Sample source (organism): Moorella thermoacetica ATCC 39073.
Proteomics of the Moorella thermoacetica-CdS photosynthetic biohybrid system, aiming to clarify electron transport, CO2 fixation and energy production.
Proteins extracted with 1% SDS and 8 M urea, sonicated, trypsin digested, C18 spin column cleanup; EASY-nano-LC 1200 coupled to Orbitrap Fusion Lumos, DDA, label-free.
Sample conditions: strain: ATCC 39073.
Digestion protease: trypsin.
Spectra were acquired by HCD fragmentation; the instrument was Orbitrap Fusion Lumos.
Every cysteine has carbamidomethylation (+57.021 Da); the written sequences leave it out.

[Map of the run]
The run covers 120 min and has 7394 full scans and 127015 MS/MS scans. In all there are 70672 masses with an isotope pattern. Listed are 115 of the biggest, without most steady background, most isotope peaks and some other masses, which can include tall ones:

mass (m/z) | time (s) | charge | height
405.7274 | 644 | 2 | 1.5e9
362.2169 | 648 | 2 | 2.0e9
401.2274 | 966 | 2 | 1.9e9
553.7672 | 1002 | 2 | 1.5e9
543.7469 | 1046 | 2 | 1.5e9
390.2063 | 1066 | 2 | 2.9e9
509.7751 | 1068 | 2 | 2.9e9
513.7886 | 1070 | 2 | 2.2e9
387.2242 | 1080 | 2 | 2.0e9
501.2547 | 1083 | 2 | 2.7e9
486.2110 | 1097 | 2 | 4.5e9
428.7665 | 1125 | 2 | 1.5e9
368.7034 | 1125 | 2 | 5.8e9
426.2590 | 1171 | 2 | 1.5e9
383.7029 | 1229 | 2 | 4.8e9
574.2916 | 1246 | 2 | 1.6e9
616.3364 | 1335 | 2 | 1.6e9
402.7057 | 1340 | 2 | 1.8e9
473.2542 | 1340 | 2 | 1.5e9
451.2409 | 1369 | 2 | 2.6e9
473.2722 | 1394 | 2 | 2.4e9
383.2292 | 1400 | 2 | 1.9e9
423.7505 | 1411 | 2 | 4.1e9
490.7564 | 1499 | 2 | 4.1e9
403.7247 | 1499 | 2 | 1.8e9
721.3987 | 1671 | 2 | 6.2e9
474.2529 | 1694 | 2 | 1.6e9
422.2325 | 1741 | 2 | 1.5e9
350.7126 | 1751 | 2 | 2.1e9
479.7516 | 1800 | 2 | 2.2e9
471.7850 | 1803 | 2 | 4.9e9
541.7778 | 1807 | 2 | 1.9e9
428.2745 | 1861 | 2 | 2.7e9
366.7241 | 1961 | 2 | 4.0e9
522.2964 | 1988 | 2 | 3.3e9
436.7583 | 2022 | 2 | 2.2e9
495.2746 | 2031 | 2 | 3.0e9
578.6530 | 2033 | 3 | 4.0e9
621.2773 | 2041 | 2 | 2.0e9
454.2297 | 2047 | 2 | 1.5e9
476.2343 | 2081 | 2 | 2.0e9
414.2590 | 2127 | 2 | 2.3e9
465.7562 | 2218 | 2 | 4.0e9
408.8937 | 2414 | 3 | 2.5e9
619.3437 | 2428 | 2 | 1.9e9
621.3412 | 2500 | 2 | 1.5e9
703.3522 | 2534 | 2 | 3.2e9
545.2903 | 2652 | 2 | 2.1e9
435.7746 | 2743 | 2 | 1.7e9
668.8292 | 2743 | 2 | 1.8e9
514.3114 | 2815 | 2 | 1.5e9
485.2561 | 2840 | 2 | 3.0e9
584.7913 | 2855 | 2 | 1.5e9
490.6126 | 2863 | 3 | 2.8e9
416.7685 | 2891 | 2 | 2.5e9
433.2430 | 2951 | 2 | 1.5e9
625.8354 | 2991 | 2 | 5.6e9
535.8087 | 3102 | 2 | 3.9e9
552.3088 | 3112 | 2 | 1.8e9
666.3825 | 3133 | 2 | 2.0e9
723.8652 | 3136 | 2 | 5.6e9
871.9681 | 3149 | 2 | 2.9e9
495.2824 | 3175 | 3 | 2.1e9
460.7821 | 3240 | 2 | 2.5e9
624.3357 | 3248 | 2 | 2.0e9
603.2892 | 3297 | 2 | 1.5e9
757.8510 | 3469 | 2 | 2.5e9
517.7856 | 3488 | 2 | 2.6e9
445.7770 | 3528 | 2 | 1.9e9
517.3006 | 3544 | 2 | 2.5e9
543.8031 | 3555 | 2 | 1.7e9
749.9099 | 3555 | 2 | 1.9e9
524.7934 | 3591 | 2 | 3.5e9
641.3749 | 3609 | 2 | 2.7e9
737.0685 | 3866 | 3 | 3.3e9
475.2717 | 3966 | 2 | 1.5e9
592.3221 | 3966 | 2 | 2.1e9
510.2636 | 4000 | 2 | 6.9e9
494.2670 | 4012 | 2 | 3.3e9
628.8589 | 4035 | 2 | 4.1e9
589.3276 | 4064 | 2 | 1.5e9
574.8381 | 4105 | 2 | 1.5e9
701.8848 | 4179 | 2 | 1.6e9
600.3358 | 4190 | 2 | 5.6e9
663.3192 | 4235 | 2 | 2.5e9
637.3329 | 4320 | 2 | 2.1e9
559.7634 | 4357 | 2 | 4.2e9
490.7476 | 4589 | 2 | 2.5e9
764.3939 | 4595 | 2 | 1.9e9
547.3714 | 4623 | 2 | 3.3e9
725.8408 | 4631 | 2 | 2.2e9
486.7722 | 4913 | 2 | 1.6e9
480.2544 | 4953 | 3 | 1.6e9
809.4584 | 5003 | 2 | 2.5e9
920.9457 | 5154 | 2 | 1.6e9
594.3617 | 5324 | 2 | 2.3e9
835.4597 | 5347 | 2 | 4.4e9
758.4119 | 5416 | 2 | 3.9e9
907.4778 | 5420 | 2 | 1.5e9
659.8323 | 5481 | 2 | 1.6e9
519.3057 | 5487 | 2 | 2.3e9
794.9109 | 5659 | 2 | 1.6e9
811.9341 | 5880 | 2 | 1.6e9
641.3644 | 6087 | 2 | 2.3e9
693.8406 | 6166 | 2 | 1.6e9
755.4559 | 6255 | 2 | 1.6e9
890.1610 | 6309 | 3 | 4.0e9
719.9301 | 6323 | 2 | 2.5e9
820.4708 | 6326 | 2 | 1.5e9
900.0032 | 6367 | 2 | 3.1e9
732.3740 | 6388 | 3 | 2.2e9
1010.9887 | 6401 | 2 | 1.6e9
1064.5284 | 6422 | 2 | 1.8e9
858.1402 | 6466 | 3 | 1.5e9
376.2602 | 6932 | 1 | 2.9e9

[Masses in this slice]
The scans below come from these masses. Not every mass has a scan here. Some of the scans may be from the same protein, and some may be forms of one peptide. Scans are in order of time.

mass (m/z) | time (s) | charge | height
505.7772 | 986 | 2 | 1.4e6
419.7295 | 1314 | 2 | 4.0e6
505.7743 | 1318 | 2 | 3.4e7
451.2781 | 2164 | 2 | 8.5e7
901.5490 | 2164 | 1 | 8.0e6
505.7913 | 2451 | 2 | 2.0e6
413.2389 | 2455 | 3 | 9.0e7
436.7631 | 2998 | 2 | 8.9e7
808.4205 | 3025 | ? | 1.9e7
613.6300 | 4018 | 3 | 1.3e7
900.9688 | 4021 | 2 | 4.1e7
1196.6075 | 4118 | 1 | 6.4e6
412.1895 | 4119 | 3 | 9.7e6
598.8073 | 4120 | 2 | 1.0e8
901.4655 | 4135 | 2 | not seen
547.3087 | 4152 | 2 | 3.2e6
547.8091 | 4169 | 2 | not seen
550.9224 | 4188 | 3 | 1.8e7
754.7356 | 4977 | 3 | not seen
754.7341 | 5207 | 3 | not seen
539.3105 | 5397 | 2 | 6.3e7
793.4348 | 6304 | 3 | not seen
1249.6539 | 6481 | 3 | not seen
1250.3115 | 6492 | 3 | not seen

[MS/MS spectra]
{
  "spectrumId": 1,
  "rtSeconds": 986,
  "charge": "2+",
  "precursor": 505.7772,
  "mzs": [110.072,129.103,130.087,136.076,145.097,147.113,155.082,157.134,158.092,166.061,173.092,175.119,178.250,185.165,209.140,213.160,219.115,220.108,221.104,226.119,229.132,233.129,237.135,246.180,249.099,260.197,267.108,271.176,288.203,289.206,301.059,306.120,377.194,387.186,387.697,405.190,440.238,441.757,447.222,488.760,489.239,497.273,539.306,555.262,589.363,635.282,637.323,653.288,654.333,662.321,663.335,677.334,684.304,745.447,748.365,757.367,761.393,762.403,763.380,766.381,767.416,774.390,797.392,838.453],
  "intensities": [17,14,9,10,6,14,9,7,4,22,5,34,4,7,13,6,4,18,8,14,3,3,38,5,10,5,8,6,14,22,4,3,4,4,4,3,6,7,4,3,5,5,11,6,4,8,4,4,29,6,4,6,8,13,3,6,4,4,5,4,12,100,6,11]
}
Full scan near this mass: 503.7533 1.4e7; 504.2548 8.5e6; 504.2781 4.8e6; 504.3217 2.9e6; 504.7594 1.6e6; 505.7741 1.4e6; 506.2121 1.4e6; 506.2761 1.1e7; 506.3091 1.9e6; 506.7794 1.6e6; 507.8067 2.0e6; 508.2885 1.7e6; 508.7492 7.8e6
Peak identities: 110.072 is imm(H); 145.097 is a2; 155.082 is b2-H2O; 158.092 is y1-NH3; 173.092 is b2; 175.119 is y1; 226.119 is b3-H2O; 539.306 is y4; 654.333 is y5; 767.416 is y6; 838.453 is y7
Proposed sequence: ATALDNLHR (90%)

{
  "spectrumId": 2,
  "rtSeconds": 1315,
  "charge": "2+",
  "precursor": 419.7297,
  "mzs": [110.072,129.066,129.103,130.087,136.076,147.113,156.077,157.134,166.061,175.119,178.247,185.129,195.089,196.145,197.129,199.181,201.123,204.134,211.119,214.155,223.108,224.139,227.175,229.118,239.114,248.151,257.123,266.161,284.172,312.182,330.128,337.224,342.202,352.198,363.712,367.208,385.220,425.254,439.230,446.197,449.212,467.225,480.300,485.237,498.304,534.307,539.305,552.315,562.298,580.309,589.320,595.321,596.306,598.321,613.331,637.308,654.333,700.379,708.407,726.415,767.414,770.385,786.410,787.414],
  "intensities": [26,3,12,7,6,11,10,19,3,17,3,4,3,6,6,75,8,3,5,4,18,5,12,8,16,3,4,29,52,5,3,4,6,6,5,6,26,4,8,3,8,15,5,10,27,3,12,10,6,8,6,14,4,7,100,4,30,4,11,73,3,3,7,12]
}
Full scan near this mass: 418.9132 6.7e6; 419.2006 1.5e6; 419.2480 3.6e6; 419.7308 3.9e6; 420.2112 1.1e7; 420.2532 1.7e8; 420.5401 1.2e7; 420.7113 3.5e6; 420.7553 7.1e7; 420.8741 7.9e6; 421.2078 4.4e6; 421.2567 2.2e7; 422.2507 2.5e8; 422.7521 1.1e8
Relative to scan 1, the neutral mass is about 172.10 Da lighter. Shared peaks include scan 1's y1, y4, y5 and y6.
Peak identities: 110.072 is imm(H); 157.134 is a2; 175.119 is y1; 185.129 is b2; 312.182 is y2; 539.305 is y4; 637.308 is y5-NH3; 654.333 is y5; 767.414 is y6
Proposed sequence: ALDNLHR (90%)

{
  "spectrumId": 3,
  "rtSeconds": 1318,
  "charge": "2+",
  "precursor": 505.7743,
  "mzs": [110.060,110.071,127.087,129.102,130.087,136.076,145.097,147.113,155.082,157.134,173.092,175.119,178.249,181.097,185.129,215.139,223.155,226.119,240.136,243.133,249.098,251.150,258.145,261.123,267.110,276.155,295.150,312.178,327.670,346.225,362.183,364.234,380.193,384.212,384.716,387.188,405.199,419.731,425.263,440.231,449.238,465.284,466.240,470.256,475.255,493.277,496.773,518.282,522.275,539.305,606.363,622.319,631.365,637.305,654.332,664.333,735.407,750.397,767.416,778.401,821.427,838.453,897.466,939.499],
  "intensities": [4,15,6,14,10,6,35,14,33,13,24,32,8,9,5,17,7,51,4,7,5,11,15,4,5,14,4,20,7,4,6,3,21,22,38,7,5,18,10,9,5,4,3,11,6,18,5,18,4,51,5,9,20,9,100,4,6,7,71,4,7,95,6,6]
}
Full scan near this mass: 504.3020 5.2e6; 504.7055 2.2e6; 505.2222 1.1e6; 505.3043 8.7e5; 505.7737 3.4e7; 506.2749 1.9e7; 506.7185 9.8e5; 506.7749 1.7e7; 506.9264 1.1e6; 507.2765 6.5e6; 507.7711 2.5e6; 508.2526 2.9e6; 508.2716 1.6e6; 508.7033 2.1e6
Same precursor as scan 1, but 6 min later. Shared peaks include that scan's b2, y1, y4, y5, y6 and y7.
Peak identities: 110.071 is imm(H); 145.097 is a2; 155.082 is b2-H2O; 157.134 is internal-AL-CO; 173.092 is b2; 175.119 is y1; 185.129 is internal-AL; 223.155 is internal-LH-CO; 226.119 is b3-H2O; 251.150 is internal-LH; 295.150 is y2-NH3; 312.178 is y2; 327.670 is y5^2; 384.212 is y6^2; 419.731 is y7^2; 425.263 is y3; 470.256 is y8^2; 522.275 is y4-NH3; 539.305 is y4; 637.305 is y5-NH3; 654.332 is y5; 750.397 is y6-NH3; 767.416 is y6; 821.427 is y7-NH3; 838.453 is y7; 939.499 is y8
Proposed sequence: ATALDNLHR (99%)
Apparently also in the isolation window: LEHLLEEK (2+, m/z 505.78): 147.113 is y1; 243.133 is b2; 276.155 is y2; 380.193 is b3; 405.199 is y3; 493.277 is b4; 518.282 is y4; 606.363 is b5; 631.365 is y5; 735.407 is b6; 897.466 is y7

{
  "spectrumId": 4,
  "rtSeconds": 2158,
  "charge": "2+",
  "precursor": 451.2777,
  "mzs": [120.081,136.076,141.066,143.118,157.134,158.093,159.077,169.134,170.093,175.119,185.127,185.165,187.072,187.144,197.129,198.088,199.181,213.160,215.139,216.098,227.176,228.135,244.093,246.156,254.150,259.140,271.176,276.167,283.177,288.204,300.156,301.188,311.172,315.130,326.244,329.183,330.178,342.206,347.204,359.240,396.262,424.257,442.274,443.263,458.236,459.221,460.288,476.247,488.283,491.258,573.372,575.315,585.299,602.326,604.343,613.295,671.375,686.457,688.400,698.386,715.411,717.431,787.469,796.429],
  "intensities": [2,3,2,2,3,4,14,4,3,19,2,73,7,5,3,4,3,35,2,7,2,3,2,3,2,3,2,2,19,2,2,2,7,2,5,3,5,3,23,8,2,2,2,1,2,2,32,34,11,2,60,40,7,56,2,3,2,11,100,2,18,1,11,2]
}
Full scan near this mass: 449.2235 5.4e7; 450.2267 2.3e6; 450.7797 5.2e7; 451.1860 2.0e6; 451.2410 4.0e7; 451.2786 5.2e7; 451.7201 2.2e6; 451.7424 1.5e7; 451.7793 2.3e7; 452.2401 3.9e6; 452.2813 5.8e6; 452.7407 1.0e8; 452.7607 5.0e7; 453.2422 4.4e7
Peak identities: 158.093 is y1-NH3; 175.119 is y1; 198.088 is b3-H2O; 216.098 is b3; 246.156 is y2; 301.188 is a4; 311.172 is b4-H2O; 329.183 is b4; 330.178 is y3-NH3; 347.204 is y3; 424.257 is b5-H2O; 442.274 is y4-H2O; 443.263 is y4-NH3; 460.288 is y4; 573.372 is y5; 686.457 is y6
Proposed sequence: GGTILLTAR (99%)
Apparently also in the isolation window: LVLVEATR (2+, m/z 450.78): 213.160 is b2; 276.167 is y2; 326.244 is b3; 476.247 is y4; 575.315 is y5; 688.400 is y6; 787.469 is y7

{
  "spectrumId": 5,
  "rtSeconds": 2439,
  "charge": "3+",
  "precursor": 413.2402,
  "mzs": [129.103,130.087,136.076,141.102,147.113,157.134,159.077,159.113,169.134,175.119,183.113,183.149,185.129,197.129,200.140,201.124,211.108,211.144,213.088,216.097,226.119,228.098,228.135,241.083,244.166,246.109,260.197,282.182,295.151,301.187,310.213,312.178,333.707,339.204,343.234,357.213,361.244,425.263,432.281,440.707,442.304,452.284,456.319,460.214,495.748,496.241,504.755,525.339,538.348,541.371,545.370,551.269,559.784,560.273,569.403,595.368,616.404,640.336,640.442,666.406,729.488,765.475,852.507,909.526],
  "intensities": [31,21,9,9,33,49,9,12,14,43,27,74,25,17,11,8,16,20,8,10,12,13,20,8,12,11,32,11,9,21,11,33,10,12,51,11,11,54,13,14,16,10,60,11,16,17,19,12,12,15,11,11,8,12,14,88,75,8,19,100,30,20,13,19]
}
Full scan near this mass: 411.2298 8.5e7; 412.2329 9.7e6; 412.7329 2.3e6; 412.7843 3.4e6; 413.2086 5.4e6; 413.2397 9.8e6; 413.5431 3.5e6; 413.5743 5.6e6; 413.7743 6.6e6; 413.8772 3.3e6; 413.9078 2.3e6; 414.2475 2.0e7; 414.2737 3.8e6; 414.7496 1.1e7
Peak identities: 175.119 is y1; 200.140 is a2; 211.108 is b2-NH3; 228.098 is internal-TGS-H2O; 228.135 is b2; 246.109 is internal-TGS; 295.151 is y2-NH3; 301.187 is a3; 312.178 is y2; 333.707 is y6^2; 425.263 is y3; 538.348 is y4; 595.368 is y5; 666.406 is y6; 765.475 is y7; 852.507 is y8; 909.526 is y9
Proposed sequence: LNTGSVAGIIHR (99%)

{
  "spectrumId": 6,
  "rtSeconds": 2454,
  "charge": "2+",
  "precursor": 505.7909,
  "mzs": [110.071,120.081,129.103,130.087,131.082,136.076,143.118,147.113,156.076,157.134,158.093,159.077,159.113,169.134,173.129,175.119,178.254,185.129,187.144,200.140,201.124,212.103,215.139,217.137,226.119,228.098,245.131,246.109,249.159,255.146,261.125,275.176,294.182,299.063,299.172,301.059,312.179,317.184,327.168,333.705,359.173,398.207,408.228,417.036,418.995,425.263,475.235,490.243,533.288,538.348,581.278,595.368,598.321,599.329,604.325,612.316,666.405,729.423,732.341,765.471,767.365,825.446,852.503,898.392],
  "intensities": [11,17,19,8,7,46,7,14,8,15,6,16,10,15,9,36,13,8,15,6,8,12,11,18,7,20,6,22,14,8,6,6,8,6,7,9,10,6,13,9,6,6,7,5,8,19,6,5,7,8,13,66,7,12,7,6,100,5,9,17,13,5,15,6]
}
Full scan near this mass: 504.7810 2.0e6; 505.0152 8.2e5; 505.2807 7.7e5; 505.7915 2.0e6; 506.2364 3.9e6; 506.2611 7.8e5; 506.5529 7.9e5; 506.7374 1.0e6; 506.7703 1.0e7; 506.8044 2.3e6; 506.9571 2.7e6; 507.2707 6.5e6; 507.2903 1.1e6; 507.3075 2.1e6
Compared with scan 5, this peptide measures about 227.13 Da lighter. The peaks in common include scan 5's y2, y3, y4, y5, y6, y6^2, y7 and y8.
Peak identities: 110.071 is imm(H); 131.082 is a2; 158.093 is y1-NH3; 159.077 is b2; 175.119 is y1; 228.098 is b3-H2O; 246.109 is b3; 312.179 is y2; 327.168 is b4-H2O; 333.705 is y6^2; 398.207 is b5-H2O; 425.263 is y3; 538.348 is y4; 595.368 is y5; 666.405 is y6; 765.471 is y7; 852.503 is y8
Proposed sequence: TGSVAGIIHR (99%)

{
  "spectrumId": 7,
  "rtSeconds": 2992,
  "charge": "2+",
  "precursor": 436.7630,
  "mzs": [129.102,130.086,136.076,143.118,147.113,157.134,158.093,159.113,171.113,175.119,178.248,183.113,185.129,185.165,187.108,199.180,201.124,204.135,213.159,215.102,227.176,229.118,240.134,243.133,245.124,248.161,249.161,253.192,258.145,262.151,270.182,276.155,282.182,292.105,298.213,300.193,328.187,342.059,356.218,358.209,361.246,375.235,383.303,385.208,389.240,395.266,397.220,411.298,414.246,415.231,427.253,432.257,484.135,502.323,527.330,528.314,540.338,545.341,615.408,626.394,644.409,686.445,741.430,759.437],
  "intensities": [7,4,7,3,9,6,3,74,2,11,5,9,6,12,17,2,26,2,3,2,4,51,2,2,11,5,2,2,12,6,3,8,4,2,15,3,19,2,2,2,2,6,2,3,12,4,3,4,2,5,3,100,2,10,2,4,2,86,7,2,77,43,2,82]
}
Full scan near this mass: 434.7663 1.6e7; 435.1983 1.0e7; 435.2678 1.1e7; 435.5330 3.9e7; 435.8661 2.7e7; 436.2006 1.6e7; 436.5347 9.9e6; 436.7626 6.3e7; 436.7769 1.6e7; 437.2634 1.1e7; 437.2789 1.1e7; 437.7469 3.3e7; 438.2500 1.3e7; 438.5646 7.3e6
Peak identities: 143.118 is internal-IG-CO; 158.093 is y1-NH3; 171.113 is internal-IG; 175.119 is y1; 185.165 is internal-VI-CO; 201.124 is a2; 213.159 is internal-VI; 215.102 is internal-DV; 229.118 is b2; 245.124 is y2-NH3; 262.151 is y2; 270.182 is internal-VIG; 300.193 is a3; 328.187 is b3; 358.209 is y3-NH3; 375.235 is y3; 385.208 is internal-DVIG; 414.246 is y4-H2O; 415.231 is y4-NH3; 432.257 is y4; 527.330 is y5-H2O; 528.314 is y5-NH3; 545.341 is y5; 626.394 is y6-H2O; 644.409 is y6; 741.430 is y7-H2O; 759.437 is y7
Proposed sequence: IDVIGISR (99%)
Apparently also in the isolation window: SVALLLEK (2+, m/z 436.78): 147.113 is y1; 187.108 is b2; 258.145 is b3; 276.155 is y2; 389.240 is y3; 502.323 is y4; 615.408 is y5; 686.445 is y6

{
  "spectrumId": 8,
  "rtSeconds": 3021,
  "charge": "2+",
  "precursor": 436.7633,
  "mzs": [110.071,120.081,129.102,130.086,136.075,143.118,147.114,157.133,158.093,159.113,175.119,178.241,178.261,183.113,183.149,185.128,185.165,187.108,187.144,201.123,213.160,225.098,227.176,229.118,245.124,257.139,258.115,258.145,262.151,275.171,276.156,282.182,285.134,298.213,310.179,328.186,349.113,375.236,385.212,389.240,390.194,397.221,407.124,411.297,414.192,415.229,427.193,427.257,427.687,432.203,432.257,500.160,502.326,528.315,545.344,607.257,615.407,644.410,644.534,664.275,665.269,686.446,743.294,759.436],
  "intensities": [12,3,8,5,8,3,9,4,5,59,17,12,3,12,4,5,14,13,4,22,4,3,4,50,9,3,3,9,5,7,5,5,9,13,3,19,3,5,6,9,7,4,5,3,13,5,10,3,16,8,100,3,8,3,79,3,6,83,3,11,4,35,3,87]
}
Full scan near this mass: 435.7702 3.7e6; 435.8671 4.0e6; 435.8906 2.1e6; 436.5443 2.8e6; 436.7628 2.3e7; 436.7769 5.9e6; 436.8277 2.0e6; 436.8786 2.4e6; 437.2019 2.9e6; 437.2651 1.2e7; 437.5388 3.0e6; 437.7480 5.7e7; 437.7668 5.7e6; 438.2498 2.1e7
The same precursor as scan 7 and at about the same time. Recurring here: scan 7's b3, y1, y2, y3, y4, y5, y6 and y7.
Peak identities: 158.093 is y1-NH3; 175.119 is y1; 185.165 is internal-VI-CO; 201.123 is a2; 213.160 is internal-VI; 229.118 is b2; 245.124 is y2-NH3; 262.151 is y2; 310.179 is b3-H2O; 328.186 is b3; 375.236 is y3; 415.229 is y4-NH3; 432.257 is y4; 528.315 is y5-NH3; 545.344 is y5; 644.410 is y6; 759.436 is y7
Proposed sequence: IDVIGISR (99%)
Apparently also in the isolation window: SVALLLEK (2+, m/z 436.78): 147.114 is y1; 187.108 is b2; 258.145 is b3; 276.156 is y2; 389.240 is y3; 502.326 is y4; 615.407 is y5; 686.446 is y6

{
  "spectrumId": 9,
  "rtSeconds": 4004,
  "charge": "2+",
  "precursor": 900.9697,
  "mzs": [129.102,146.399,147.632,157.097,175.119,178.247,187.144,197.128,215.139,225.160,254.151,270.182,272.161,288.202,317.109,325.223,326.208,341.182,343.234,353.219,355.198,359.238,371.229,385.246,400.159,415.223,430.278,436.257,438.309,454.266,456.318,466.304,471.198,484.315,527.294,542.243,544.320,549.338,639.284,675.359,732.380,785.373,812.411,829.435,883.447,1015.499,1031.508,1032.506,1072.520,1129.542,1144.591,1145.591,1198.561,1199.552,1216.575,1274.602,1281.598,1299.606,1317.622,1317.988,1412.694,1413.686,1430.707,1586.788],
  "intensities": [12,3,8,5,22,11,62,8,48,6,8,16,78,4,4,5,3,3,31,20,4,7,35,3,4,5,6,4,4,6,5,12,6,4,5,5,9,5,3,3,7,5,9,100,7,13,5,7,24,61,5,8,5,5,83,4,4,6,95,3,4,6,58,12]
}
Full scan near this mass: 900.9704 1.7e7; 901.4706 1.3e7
Peak identities: 129.102 is internal-GV-CO; 157.097 is internal-GV; 175.119 is y1; 187.144 is a2; 197.128 is b2-H2O; 215.139 is b2; 254.151 is b3-H2O; 270.182 is internal-IGV; 272.161 is b3; 288.202 is y2; 317.109 is internal-SGGD; 343.234 is a4; 353.219 is b4-H2O; 359.238 is y3; 371.229 is b4; 430.278 is y4; 456.318 is a5; 466.304 is b5-H2O; 484.315 is b5; 527.294 is y5-NH3; 542.243 is internal-PGMNAA; 544.320 is y5; 675.359 is y6; 732.380 is y7; 812.411 is y8-NH3; 829.435 is y8; 883.447 is b10-H2O; 1015.499 is y10; 1072.520 is y11; 1129.542 is y12; 1198.561 is y13-H2O; 1199.552 is y13-NH3; 1216.575 is y13; 1299.606 is y14-H2O; 1317.622 is y14; 1412.694 is y15-H2O; 1413.686 is y15-NH3; 1430.707 is y15; 1586.788 is y17
Proposed sequence: TIGVLTSGGDAPGMNAAIR (99%)

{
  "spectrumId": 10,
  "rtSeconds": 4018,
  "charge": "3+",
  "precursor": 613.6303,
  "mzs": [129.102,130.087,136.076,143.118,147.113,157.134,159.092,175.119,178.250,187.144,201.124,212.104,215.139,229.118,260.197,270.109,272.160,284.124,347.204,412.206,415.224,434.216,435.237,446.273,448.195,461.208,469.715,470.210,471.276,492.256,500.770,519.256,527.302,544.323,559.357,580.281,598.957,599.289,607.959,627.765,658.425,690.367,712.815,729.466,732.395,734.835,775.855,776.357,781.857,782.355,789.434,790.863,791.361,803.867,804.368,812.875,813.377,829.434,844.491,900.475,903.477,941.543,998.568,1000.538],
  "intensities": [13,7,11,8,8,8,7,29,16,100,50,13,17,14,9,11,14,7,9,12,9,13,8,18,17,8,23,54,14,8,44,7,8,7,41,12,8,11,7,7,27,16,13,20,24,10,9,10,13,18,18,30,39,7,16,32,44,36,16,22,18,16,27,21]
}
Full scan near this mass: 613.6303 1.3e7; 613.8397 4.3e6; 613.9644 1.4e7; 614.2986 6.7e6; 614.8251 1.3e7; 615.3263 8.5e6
Against scan 9, the neutral mass is about 37.94 Da heavier. Shared peaks include that scan's b2, b3, y1, y5, y7 and y8.
Peak identities: 175.119 is y1; 187.144 is a2; 215.139 is b2; 272.160 is b3; 415.224 is y8^2; 527.302 is y5-NH3; 544.323 is y5; 607.959 is precursor-NH3^3; 627.765 is y13^2; 732.395 is y7; 734.835 is y15^2; 775.855 is y16-NH3^2; 776.357 is y16-NH3^2 isotope; 803.867 is y17-H2O^2; 804.368 is y17-NH3^2; 812.875 is y17^2; 813.377 is y17^2 isotope; 829.434 is y8; 900.475 is y9
Proposed sequence: TIGVLTSGGDAPGMNAAIR and a calcium ion in place of two protons (+37.947 Da), position not fixed by the fragments (90%)

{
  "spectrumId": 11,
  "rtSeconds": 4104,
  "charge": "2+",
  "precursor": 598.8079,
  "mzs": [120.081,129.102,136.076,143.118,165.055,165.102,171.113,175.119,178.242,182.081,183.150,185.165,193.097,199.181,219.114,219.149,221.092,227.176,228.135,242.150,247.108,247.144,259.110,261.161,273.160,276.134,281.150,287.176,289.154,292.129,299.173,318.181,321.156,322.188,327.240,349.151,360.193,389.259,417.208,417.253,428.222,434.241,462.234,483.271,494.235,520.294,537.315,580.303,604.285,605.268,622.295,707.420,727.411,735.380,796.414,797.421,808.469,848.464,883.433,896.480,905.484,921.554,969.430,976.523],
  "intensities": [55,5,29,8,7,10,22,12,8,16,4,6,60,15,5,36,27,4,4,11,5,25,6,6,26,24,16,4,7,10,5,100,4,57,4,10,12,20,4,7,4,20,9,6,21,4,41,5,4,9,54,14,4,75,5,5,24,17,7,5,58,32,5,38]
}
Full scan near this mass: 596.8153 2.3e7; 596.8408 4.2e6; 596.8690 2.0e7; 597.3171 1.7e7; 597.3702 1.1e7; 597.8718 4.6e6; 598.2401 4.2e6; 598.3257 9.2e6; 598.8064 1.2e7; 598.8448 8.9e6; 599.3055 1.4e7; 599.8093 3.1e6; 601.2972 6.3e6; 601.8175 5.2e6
Peak identities: 120.081 is imm(F); 136.076 is imm(Y); 143.118 is internal-GL-CO; 171.113 is internal-GL; 175.119 is y1; 193.097 is a2; 199.181 is internal-LI-CO; 221.092 is b2; 227.176 is internal-LI; 242.150 is internal-IQ; 292.129 is b3; 299.173 is internal-IQG; 321.156 is a4; 322.188 is y2; 349.151 is b4; 434.241 is a5; 462.234 is b5; 494.235 is y4; 604.285 is y5-H2O; 605.268 is y5-NH3; 622.295 is y5; 735.380 is y6; 848.464 is y7; 905.484 is y8; 976.523 is y9
Proposed sequence: GYAGLIQGDFR (99%)
Apparently also in the isolation window: FQLTGIPPAPR (2+, m/z 598.84): 276.134 is b2; 537.315 is y5; 707.420 is y7; 808.469 is y8; 921.554 is y9

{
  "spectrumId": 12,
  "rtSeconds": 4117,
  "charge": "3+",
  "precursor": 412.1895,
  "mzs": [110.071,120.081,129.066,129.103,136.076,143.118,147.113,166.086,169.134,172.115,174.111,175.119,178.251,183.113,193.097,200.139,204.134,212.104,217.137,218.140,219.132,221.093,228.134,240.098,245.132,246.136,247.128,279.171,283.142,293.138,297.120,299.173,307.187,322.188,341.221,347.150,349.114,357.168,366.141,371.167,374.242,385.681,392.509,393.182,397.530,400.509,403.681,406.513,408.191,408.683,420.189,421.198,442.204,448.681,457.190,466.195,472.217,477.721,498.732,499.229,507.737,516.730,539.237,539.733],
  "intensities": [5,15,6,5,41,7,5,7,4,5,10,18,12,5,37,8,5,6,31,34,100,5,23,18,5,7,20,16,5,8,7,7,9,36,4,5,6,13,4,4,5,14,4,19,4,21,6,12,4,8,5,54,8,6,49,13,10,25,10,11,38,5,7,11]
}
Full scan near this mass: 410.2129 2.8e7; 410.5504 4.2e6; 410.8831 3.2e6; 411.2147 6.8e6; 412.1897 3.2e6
Peak identities: no assignments
Proposed sequence: none found

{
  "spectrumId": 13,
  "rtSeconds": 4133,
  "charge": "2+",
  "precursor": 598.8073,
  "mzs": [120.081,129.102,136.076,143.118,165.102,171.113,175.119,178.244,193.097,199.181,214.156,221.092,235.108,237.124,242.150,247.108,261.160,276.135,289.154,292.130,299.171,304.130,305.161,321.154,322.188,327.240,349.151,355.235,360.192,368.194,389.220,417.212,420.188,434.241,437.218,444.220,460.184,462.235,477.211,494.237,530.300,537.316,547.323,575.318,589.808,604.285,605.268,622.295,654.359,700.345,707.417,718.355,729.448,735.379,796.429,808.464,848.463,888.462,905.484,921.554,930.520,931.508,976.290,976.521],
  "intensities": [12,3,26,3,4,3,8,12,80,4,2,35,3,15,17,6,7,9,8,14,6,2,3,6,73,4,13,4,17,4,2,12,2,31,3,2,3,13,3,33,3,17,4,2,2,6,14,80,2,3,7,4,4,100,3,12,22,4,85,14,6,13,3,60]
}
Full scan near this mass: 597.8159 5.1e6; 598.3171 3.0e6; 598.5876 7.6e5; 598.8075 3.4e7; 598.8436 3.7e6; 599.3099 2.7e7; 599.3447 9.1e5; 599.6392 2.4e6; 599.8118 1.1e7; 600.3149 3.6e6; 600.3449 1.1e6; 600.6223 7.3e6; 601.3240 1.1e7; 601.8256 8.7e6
The same precursor as scan 11 and at about the same time. Shared peaks include that scan's y1, y2, y4, y5, y6, y7, y8 and y9.
Peak identities: 120.081 is imm(F); 136.076 is imm(Y); 143.118 is internal-GL-CO; 171.113 is internal-GL; 175.119 is y1; 193.097 is a2; 214.156 is internal-IQ-CO; 221.092 is b2; 235.108 is internal-YA; 242.150 is internal-IQ; 292.130 is b3; 299.171 is internal-IQG; 305.161 is y2-NH3; 321.154 is a4; 322.188 is y2; 349.151 is b4; 355.235 is internal-LIQ; 368.194 is y6^2; 420.188 is y3-NH3; 434.241 is a5; 437.218 is y3; 444.220 is b5-H2O; 462.235 is b5; 477.211 is y4-NH3; 494.237 is y4; 547.323 is a6; 575.318 is b6; 589.808 is precursor-H2O^2; 604.285 is y5-H2O; 605.268 is y5-NH3; 622.295 is y5; 718.355 is y6-NH3; 735.379 is y6; 848.463 is y7; 888.462 is y8-NH3; 905.484 is y8; 976.521 is y9
Proposed sequence: GYAGLIQGDFR (99%)
Apparently also in the isolation window: FQLTGIPPAPR (2+, m/z 598.84): 276.135 is b2; 389.220 is b3; 537.316 is y5; 707.417 is y7; 808.464 is y8; 921.554 is y9

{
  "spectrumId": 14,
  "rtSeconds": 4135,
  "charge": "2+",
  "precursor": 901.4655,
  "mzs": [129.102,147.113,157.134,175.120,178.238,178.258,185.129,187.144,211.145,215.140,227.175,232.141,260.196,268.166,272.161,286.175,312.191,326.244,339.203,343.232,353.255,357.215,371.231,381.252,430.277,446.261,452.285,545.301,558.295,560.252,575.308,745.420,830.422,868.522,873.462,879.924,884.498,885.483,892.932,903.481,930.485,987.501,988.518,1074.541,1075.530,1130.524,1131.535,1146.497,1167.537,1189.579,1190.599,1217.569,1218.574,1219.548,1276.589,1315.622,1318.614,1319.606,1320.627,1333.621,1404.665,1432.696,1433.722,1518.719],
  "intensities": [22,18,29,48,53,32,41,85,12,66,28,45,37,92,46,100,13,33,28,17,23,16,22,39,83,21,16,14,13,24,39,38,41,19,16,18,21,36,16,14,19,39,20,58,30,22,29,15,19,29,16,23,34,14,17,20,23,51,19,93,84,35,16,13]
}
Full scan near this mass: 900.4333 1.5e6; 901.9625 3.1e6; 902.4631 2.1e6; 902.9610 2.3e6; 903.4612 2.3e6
Relative to scan 9, this peptide measures about 0.99 Da heavier. Shared peaks include that scan's b2, b3, b4, y1 and y4. Moved by the same mass: that scan's y5 to 545.301, y8 to 830.422, y12 to 1130.524, y13 to 1217.569, y14 to 1318.614.
Peak identities: 175.120 is y1; 187.144 is a2; 215.140 is b2; 272.161 is b3; 343.232 is a4; 371.231 is b4; 430.277 is y4; 545.301 is y5; 830.422 is y8; 892.932 is precursor-NH3^2; 1130.524 is y12; 1131.535 is y12 isotope; 1217.569 is y13; 1218.574 is y13 isotope; 1318.614 is y14
Proposed sequence: TIGVLTSGGDAPGMN[Deamidated]AAIR (98%)

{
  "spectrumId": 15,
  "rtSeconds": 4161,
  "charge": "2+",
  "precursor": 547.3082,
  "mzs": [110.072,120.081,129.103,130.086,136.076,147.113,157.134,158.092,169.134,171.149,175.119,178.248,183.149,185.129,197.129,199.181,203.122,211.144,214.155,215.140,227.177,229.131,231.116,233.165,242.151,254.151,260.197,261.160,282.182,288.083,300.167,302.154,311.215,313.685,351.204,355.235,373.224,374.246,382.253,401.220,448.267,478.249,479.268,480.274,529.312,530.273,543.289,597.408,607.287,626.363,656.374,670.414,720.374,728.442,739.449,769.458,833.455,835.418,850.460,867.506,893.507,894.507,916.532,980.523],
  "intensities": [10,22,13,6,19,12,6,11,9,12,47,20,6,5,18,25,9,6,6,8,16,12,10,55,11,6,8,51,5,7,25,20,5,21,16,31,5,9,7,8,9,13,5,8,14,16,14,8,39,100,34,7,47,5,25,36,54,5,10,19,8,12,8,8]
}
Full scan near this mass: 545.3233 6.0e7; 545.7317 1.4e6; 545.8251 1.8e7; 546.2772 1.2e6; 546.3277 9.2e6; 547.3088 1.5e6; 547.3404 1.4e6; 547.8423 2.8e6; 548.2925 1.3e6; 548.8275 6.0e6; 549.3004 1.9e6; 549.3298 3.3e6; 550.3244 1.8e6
Peak identities: 120.081 is imm(F); 158.092 is y1-NH3; 175.119 is y1; 231.116 is y4-NH3^2; 233.165 is a2; 261.160 is b2; 374.246 is b3; 478.249 is y4; 543.289 is y5-CH4SO; 607.287 is y5; 656.374 is y6-CH4SO; 720.374 is y6; 769.458 is y7-CH4SO; 833.455 is y7; 916.532 is y8-CH4SO; 980.523 is y8
Proposed sequence: IFIIEVM[Oxidation]GR (99%)

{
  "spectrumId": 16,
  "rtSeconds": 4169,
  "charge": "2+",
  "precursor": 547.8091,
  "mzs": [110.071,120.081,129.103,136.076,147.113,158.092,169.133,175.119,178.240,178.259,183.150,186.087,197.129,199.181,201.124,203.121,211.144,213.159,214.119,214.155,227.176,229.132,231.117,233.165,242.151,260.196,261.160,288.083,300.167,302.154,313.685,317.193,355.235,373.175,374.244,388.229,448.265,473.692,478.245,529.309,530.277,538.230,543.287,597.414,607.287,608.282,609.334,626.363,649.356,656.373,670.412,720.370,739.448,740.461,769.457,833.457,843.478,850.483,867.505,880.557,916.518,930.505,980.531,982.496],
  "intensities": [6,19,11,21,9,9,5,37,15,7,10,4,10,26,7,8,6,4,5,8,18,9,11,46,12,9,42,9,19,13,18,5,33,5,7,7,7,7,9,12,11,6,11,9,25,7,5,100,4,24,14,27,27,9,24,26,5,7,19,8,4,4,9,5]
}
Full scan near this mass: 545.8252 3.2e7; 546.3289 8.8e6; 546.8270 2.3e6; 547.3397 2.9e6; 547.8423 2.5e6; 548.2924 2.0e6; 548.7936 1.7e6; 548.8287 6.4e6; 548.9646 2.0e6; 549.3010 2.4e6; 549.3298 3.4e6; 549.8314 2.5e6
Peak identities: 120.081 is imm(F); 158.092 is y1-NH3; 175.119 is y1; 233.165 is a2; 261.160 is b2; 374.244 is b3; 478.245 is y4; 543.287 is y5-CH4SO; 607.287 is y5; 656.373 is y6-CH4SO; 720.370 is y6; 769.457 is y7-CH4SO; 833.457 is y7; 980.531 is y8
Proposed sequence: IFIIEVM[Oxidation]GR picked at isotope +1 (99%)

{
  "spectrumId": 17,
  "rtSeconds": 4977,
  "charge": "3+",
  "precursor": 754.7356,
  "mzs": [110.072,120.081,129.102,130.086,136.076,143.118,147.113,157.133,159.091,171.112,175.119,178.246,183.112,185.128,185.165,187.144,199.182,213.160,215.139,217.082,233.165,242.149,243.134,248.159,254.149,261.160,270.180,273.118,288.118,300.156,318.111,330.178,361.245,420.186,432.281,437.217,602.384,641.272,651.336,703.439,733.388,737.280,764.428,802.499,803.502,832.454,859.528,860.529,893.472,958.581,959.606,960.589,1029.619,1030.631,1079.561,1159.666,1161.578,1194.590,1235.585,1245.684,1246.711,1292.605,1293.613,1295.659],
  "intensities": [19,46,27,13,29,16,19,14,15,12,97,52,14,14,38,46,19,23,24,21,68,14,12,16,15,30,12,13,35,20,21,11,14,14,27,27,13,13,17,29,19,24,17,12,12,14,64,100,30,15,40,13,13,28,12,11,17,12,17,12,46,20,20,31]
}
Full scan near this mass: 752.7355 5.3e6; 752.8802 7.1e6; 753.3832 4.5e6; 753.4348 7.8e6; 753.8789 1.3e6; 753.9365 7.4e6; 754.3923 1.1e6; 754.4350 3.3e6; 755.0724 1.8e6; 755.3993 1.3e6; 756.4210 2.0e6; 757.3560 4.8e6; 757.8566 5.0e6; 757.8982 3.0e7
Peak identities: 110.072 is imm(H); 120.081 is imm(F); 129.102 is y1-H2O; 130.086 is y1-NH3; 147.113 is y1; 300.156 is b3; 733.388 is y15^2; 832.454 is y17^2; 1295.659 is y13
Proposed sequence: EGIEGLVVIGGDGSFHGAVHLAK (60%)
Apparently also in the isolation window: LFSEAVGVTGIALTK (2+, m/z 753.43): 261.160 is b2; 361.245 is y3; 432.281 is y4; 703.439 is y7; 859.528 is y9

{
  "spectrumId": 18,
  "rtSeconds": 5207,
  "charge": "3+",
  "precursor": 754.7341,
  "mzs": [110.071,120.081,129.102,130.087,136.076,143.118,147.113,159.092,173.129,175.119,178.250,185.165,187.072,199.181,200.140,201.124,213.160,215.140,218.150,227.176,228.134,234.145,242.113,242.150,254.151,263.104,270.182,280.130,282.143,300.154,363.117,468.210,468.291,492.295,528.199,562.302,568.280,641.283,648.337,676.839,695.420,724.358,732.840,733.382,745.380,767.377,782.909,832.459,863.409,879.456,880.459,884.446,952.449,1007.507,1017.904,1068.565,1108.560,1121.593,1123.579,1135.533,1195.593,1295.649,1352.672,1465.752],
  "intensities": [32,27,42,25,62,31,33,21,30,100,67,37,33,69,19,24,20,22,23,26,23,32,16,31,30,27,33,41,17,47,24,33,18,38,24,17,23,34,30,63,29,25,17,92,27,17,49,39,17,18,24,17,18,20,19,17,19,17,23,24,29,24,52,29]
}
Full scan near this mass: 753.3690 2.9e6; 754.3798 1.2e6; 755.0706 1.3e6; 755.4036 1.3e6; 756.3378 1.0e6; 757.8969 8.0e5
Peak identities: 110.071 is imm(H); 120.081 is imm(F); 129.102 is y1-H2O; 130.087 is y1-NH3; 147.113 is y1; 187.072 is b2; 200.140 is y2-H2O; 201.124 is y2-NH3; 218.150 is y2; 228.134 is internal-IGG; 270.182 is internal-GLV; 282.143 is b3-H2O; 300.154 is b3; 468.210 is b5-H2O; 468.291 is y4; 562.302 is y11^2; 648.337 is y13^2; 676.839 is y14^2; 695.420 is y7; 733.382 is y15^2; 782.909 is y16^2; 832.459 is y17^2; 1121.593 is b12-H2O; 1295.649 is y13; 1352.672 is y14; 1465.752 is y15
Proposed sequence: EGIEGLVVIGGDGSFHGAVHLAK (99%)

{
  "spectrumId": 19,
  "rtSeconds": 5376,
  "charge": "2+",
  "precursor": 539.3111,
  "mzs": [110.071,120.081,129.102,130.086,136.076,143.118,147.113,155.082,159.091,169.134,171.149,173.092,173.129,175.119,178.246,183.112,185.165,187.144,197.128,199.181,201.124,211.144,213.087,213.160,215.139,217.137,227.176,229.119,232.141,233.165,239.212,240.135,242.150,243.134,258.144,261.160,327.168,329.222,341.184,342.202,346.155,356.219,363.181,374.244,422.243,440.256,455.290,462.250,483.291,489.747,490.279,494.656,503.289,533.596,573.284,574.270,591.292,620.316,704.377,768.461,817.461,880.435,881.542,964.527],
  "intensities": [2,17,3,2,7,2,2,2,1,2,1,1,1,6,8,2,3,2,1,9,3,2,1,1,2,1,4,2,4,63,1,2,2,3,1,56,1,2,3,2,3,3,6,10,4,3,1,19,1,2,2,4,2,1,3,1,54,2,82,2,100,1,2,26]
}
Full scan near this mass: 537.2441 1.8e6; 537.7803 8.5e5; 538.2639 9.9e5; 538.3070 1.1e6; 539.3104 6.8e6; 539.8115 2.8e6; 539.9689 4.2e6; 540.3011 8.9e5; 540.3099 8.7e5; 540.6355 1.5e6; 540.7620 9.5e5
Compared with scan 15, the neutral mass is about 15.99 Da lighter. Recurring here: that scan's b2, b3 and y1. Moved by the same mass: that scan's y4 to 462.250, y5 to 591.292, y6 to 704.377, y7 to 817.461, y8 to 964.527.
Peak identities: 120.081 is imm(F); 175.119 is y1; 199.181 is internal-II-CO; 201.124 is internal-EV-CO; 215.139 is internal-IE-CO; 227.176 is internal-II; 229.119 is internal-EV; 232.141 is y2; 233.165 is a2; 243.134 is internal-IE; 261.160 is b2; 342.202 is internal-IEV; 346.155 is y3-NH3; 356.219 is internal-IIE; 363.181 is y3; 374.244 is b3; 455.290 is internal-IIEV; 462.250 is y4; 503.289 is internal-FIIE; 573.284 is y5-H2O; 574.270 is y5-NH3; 591.292 is y5; 704.377 is y6; 817.461 is y7; 964.527 is y8
Proposed sequence: IFIIEVMGR (99%)

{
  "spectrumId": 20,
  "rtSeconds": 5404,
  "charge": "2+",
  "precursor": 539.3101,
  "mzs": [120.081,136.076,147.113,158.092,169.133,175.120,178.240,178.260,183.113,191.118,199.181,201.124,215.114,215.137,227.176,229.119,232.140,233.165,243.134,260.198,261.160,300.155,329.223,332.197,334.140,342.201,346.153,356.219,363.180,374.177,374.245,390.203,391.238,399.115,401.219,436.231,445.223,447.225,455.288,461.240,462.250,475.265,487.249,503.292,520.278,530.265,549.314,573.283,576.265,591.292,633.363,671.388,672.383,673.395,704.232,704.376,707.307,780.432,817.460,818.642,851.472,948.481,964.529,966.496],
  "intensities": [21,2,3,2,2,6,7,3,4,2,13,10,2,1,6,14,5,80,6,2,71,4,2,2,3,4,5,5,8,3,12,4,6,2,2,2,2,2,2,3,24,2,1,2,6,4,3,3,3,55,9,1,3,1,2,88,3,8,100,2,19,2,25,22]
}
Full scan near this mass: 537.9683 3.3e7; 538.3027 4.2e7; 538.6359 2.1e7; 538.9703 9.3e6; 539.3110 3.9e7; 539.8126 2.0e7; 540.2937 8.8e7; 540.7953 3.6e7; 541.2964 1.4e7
Same precursor as scan 19 and at about the same time. The peaks in common include scan 19's y1, y2, y3, y4, y5, y6, y7 and y8.
Peak identities: 120.081 is imm(F); 158.092 is y1-NH3; 175.120 is y1; 199.181 is internal-II-CO; 215.114 is y2-NH3; 215.137 is internal-IE-CO; 227.176 is internal-II; 232.140 is y2; 233.165 is a2; 243.134 is internal-IE; 261.160 is b2; 342.201 is internal-IEV; 346.153 is y3-NH3; 356.219 is internal-IIE; 363.180 is y3; 374.245 is b3; 445.223 is y4-NH3; 455.288 is internal-IIEV; 462.250 is y4; 573.283 is y5-H2O; 591.292 is y5; 704.376 is y6; 817.460 is y7; 964.529 is y8
Proposed sequence: IFIIEVMGR (99%)
Apparently also in the isolation window: IDAFLEMIK (2+, m/z 540.29): 147.113 is y1; 229.119 is b2; 260.198 is y2; 300.155 is b3; 391.238 is y3; 447.225 is b4; 520.278 is y4; 633.363 is y5; 780.432 is y6; 851.472 is y7; 966.496 is y8

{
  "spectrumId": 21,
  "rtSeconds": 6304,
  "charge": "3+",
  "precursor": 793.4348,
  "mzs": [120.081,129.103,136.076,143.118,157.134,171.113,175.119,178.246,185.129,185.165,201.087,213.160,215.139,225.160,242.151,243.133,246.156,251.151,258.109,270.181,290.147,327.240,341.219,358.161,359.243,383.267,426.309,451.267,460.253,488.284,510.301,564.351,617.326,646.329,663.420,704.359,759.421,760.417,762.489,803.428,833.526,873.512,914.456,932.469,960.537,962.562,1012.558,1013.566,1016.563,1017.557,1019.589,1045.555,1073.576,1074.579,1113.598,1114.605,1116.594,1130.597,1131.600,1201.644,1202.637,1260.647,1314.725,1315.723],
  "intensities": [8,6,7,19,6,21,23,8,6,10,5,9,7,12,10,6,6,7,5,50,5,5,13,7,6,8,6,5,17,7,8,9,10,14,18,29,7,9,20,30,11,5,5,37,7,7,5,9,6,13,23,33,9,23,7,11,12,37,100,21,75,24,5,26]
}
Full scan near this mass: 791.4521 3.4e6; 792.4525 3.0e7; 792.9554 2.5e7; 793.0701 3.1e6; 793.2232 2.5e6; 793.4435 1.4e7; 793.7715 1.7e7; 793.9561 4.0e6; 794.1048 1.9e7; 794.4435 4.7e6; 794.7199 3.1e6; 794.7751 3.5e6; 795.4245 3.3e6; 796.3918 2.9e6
Peak identities: 175.119 is y1; 246.156 is y2; 251.151 is b2; 258.109 is internal-AEG; 359.243 is y3; 451.267 is b4; 488.284 is y4; 510.301 is b10^2; 564.351 is b5; 617.326 is y5; 663.420 is b6; 704.359 is y6; 762.489 is b7; 803.428 is y7; 833.526 is b8; 914.456 is y8-H2O; 932.469 is y8; 962.562 is b9; 1012.558 is y20-NH3^2; 1019.589 is b10; 1045.555 is y9; 1116.594 is y10; 1260.647 is y12
Proposed sequence: LHSIIVVAEGVGSALEVSEEIAR (99%)
Apparently also in the isolation window: GIVLAGGGSLLWGLDR (2+, m/z 792.45): 171.113 is b2; 270.181 is b3; 290.147 is y2; 383.267 is b4; 460.253 is y4; 646.329 is y5; 759.421 is y6; 1073.576 is y10; 1130.597 is y11; 1314.725 is y13

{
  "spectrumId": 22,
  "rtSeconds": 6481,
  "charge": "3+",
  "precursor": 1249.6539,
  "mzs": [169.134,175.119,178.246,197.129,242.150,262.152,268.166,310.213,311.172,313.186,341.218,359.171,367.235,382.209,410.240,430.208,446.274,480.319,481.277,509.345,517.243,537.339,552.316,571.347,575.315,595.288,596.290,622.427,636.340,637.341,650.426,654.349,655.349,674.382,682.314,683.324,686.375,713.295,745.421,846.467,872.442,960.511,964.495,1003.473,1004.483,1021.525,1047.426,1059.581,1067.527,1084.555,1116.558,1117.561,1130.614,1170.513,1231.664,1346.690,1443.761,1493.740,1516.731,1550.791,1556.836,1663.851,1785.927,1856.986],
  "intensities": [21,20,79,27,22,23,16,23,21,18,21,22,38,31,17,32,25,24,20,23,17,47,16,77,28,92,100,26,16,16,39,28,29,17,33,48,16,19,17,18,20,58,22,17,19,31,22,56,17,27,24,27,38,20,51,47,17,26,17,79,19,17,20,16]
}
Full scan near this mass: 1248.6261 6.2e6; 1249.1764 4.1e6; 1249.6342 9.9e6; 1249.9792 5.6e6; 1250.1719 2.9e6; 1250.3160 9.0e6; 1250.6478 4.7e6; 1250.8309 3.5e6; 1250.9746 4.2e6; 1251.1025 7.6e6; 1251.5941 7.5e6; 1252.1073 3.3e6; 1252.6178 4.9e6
Peak identities: 175.119 is y1; 262.152 is y2; 268.166 is b3; 310.213 is internal-LPV; 367.235 is b4; 446.274 is y4; 480.319 is b5; 509.345 is a6; 537.339 is b6; 575.315 is y5; 622.427 is a7; 650.426 is b7; 674.382 is y6; 745.421 is y7; 846.467 is y8; 960.511 is y9; 964.495 is y18^2; 1059.581 is y10; 1130.614 is y11; 1231.664 is y12; 1346.690 is y13; 1550.791 is y15; 1663.851 is y16
Proposed sequence: GLPVIGIPGTIDNDIAGTDYTIGFDTAVNTAVEAISR (90%)
Apparently also in the isolation window: AAVASVAAATQLNLVLMADDPDVLK (2+, m/z 1248.67): 242.150 is b3; 313.186 is b4; 571.347 is y5; 686.375 is y6; 872.442 is y8; 1003.473 is y9; 1116.558 is y10

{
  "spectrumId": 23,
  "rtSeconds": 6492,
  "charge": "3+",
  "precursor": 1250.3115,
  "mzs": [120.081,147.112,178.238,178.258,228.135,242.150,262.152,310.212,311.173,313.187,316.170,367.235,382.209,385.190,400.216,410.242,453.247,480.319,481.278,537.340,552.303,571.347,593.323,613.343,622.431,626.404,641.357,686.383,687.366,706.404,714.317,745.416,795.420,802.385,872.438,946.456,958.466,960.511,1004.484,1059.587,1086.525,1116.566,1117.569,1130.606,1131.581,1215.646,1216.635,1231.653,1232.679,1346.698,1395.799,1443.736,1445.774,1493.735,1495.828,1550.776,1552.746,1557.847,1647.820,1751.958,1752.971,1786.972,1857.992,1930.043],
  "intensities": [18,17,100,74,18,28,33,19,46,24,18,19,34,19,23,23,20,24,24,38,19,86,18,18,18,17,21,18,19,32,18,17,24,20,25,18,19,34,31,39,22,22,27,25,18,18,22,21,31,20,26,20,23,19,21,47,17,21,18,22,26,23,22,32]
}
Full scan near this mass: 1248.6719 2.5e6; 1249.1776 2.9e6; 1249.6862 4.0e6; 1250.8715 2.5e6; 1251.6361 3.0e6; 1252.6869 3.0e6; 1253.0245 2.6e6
Peak identities: 120.081 is imm(F); 242.150 is internal-IAG; 262.152 is y2; 310.212 is internal-LPV; 367.235 is b4; 480.319 is b5; 537.340 is b6; 745.416 is y7; 960.511 is y9; 1059.587 is y10; 1130.606 is y11; 1231.653 is y12; 1346.698 is y13; 1493.735 is y14; 1550.776 is y15
Proposed sequence: GLPVIGIPGTIDNDIAGTDYTIGFDTAVNTAVEAISR picked at isotope +2 (85%) / GLPVIGIPGTIDN[Deamidated]DIAGTDYTIGFDTAVNTAVEAISR picked at isotope +1 (5%)
Either deamidation, or the instrument picked a heavier isotope.

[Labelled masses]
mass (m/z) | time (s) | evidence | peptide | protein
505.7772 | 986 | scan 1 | ATALDNLHR | pfkA
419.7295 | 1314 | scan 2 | ALDNLHR | pfkA
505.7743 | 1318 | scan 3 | ATALDNLHR | pfkA
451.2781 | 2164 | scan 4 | GGTILLTAR | pfkA
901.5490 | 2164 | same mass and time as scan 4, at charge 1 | GGTILLTAR | pfkA
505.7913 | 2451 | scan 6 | TGSVAGIIHR | pfkA
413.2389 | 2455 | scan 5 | LNTGSVAGIIHR | pfkA
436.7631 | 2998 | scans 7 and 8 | IDVIGISR | pfkA
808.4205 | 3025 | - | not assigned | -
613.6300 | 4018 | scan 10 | TIGVLTSGGDAPGMNAAIR with a calcium ion in place of two protons (+37.947 Da) (unlocalised) | pfkA
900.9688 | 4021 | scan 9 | TIGVLTSGGDAPGMNAAIR | pfkA
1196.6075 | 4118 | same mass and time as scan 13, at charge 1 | GYAGLIQGDFR | pfkA
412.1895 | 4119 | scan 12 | not assigned | -
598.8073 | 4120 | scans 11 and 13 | GYAGLIQGDFR | pfkA
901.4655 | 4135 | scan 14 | TIGVLTSGGDAPGMN[Deamidated]AAIR | pfkA
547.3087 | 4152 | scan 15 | IFIIEVM[Oxidation]GR | pfkA
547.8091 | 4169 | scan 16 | IFIIEVM[Oxidation]GR picked at isotope +1 | pfkA
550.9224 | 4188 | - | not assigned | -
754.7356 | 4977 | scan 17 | EGIEGLVVIGGDGSFHGAVHLAK (uncertain) | pfkA, if the peptide is right
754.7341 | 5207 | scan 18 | EGIEGLVVIGGDGSFHGAVHLAK | pfkA
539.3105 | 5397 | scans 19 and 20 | IFIIEVMGR | pfkA
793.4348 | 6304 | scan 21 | LHSIIVVAEGVGSALEVSEEIAR | pfkA
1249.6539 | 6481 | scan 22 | GLPVIGIPGTIDNDIAGTDYTIGFDTAVNTAVEAISR | pfkA
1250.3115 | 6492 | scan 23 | GLPVIGIPGTIDNDIAGTDYTIGFDTAVNTAVEAISR picked at isotope +2 | pfkA

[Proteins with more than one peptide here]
- Scans 1, 2, 3, 4, 5, 6, 7, 8, 9, 10, 11, 13, 14, 15, 16, 18, 19, 20, 21, 22 and 23: 12 peptides of ATP-dependent 6-phosphofructokinase (pfkA, Q2RHC1). These scans cover residues 3-21, 32-50, 52-72, 83-114, 116-152, 163-171 and 214-236 of its 319 residues. Scan 17 may belong here too.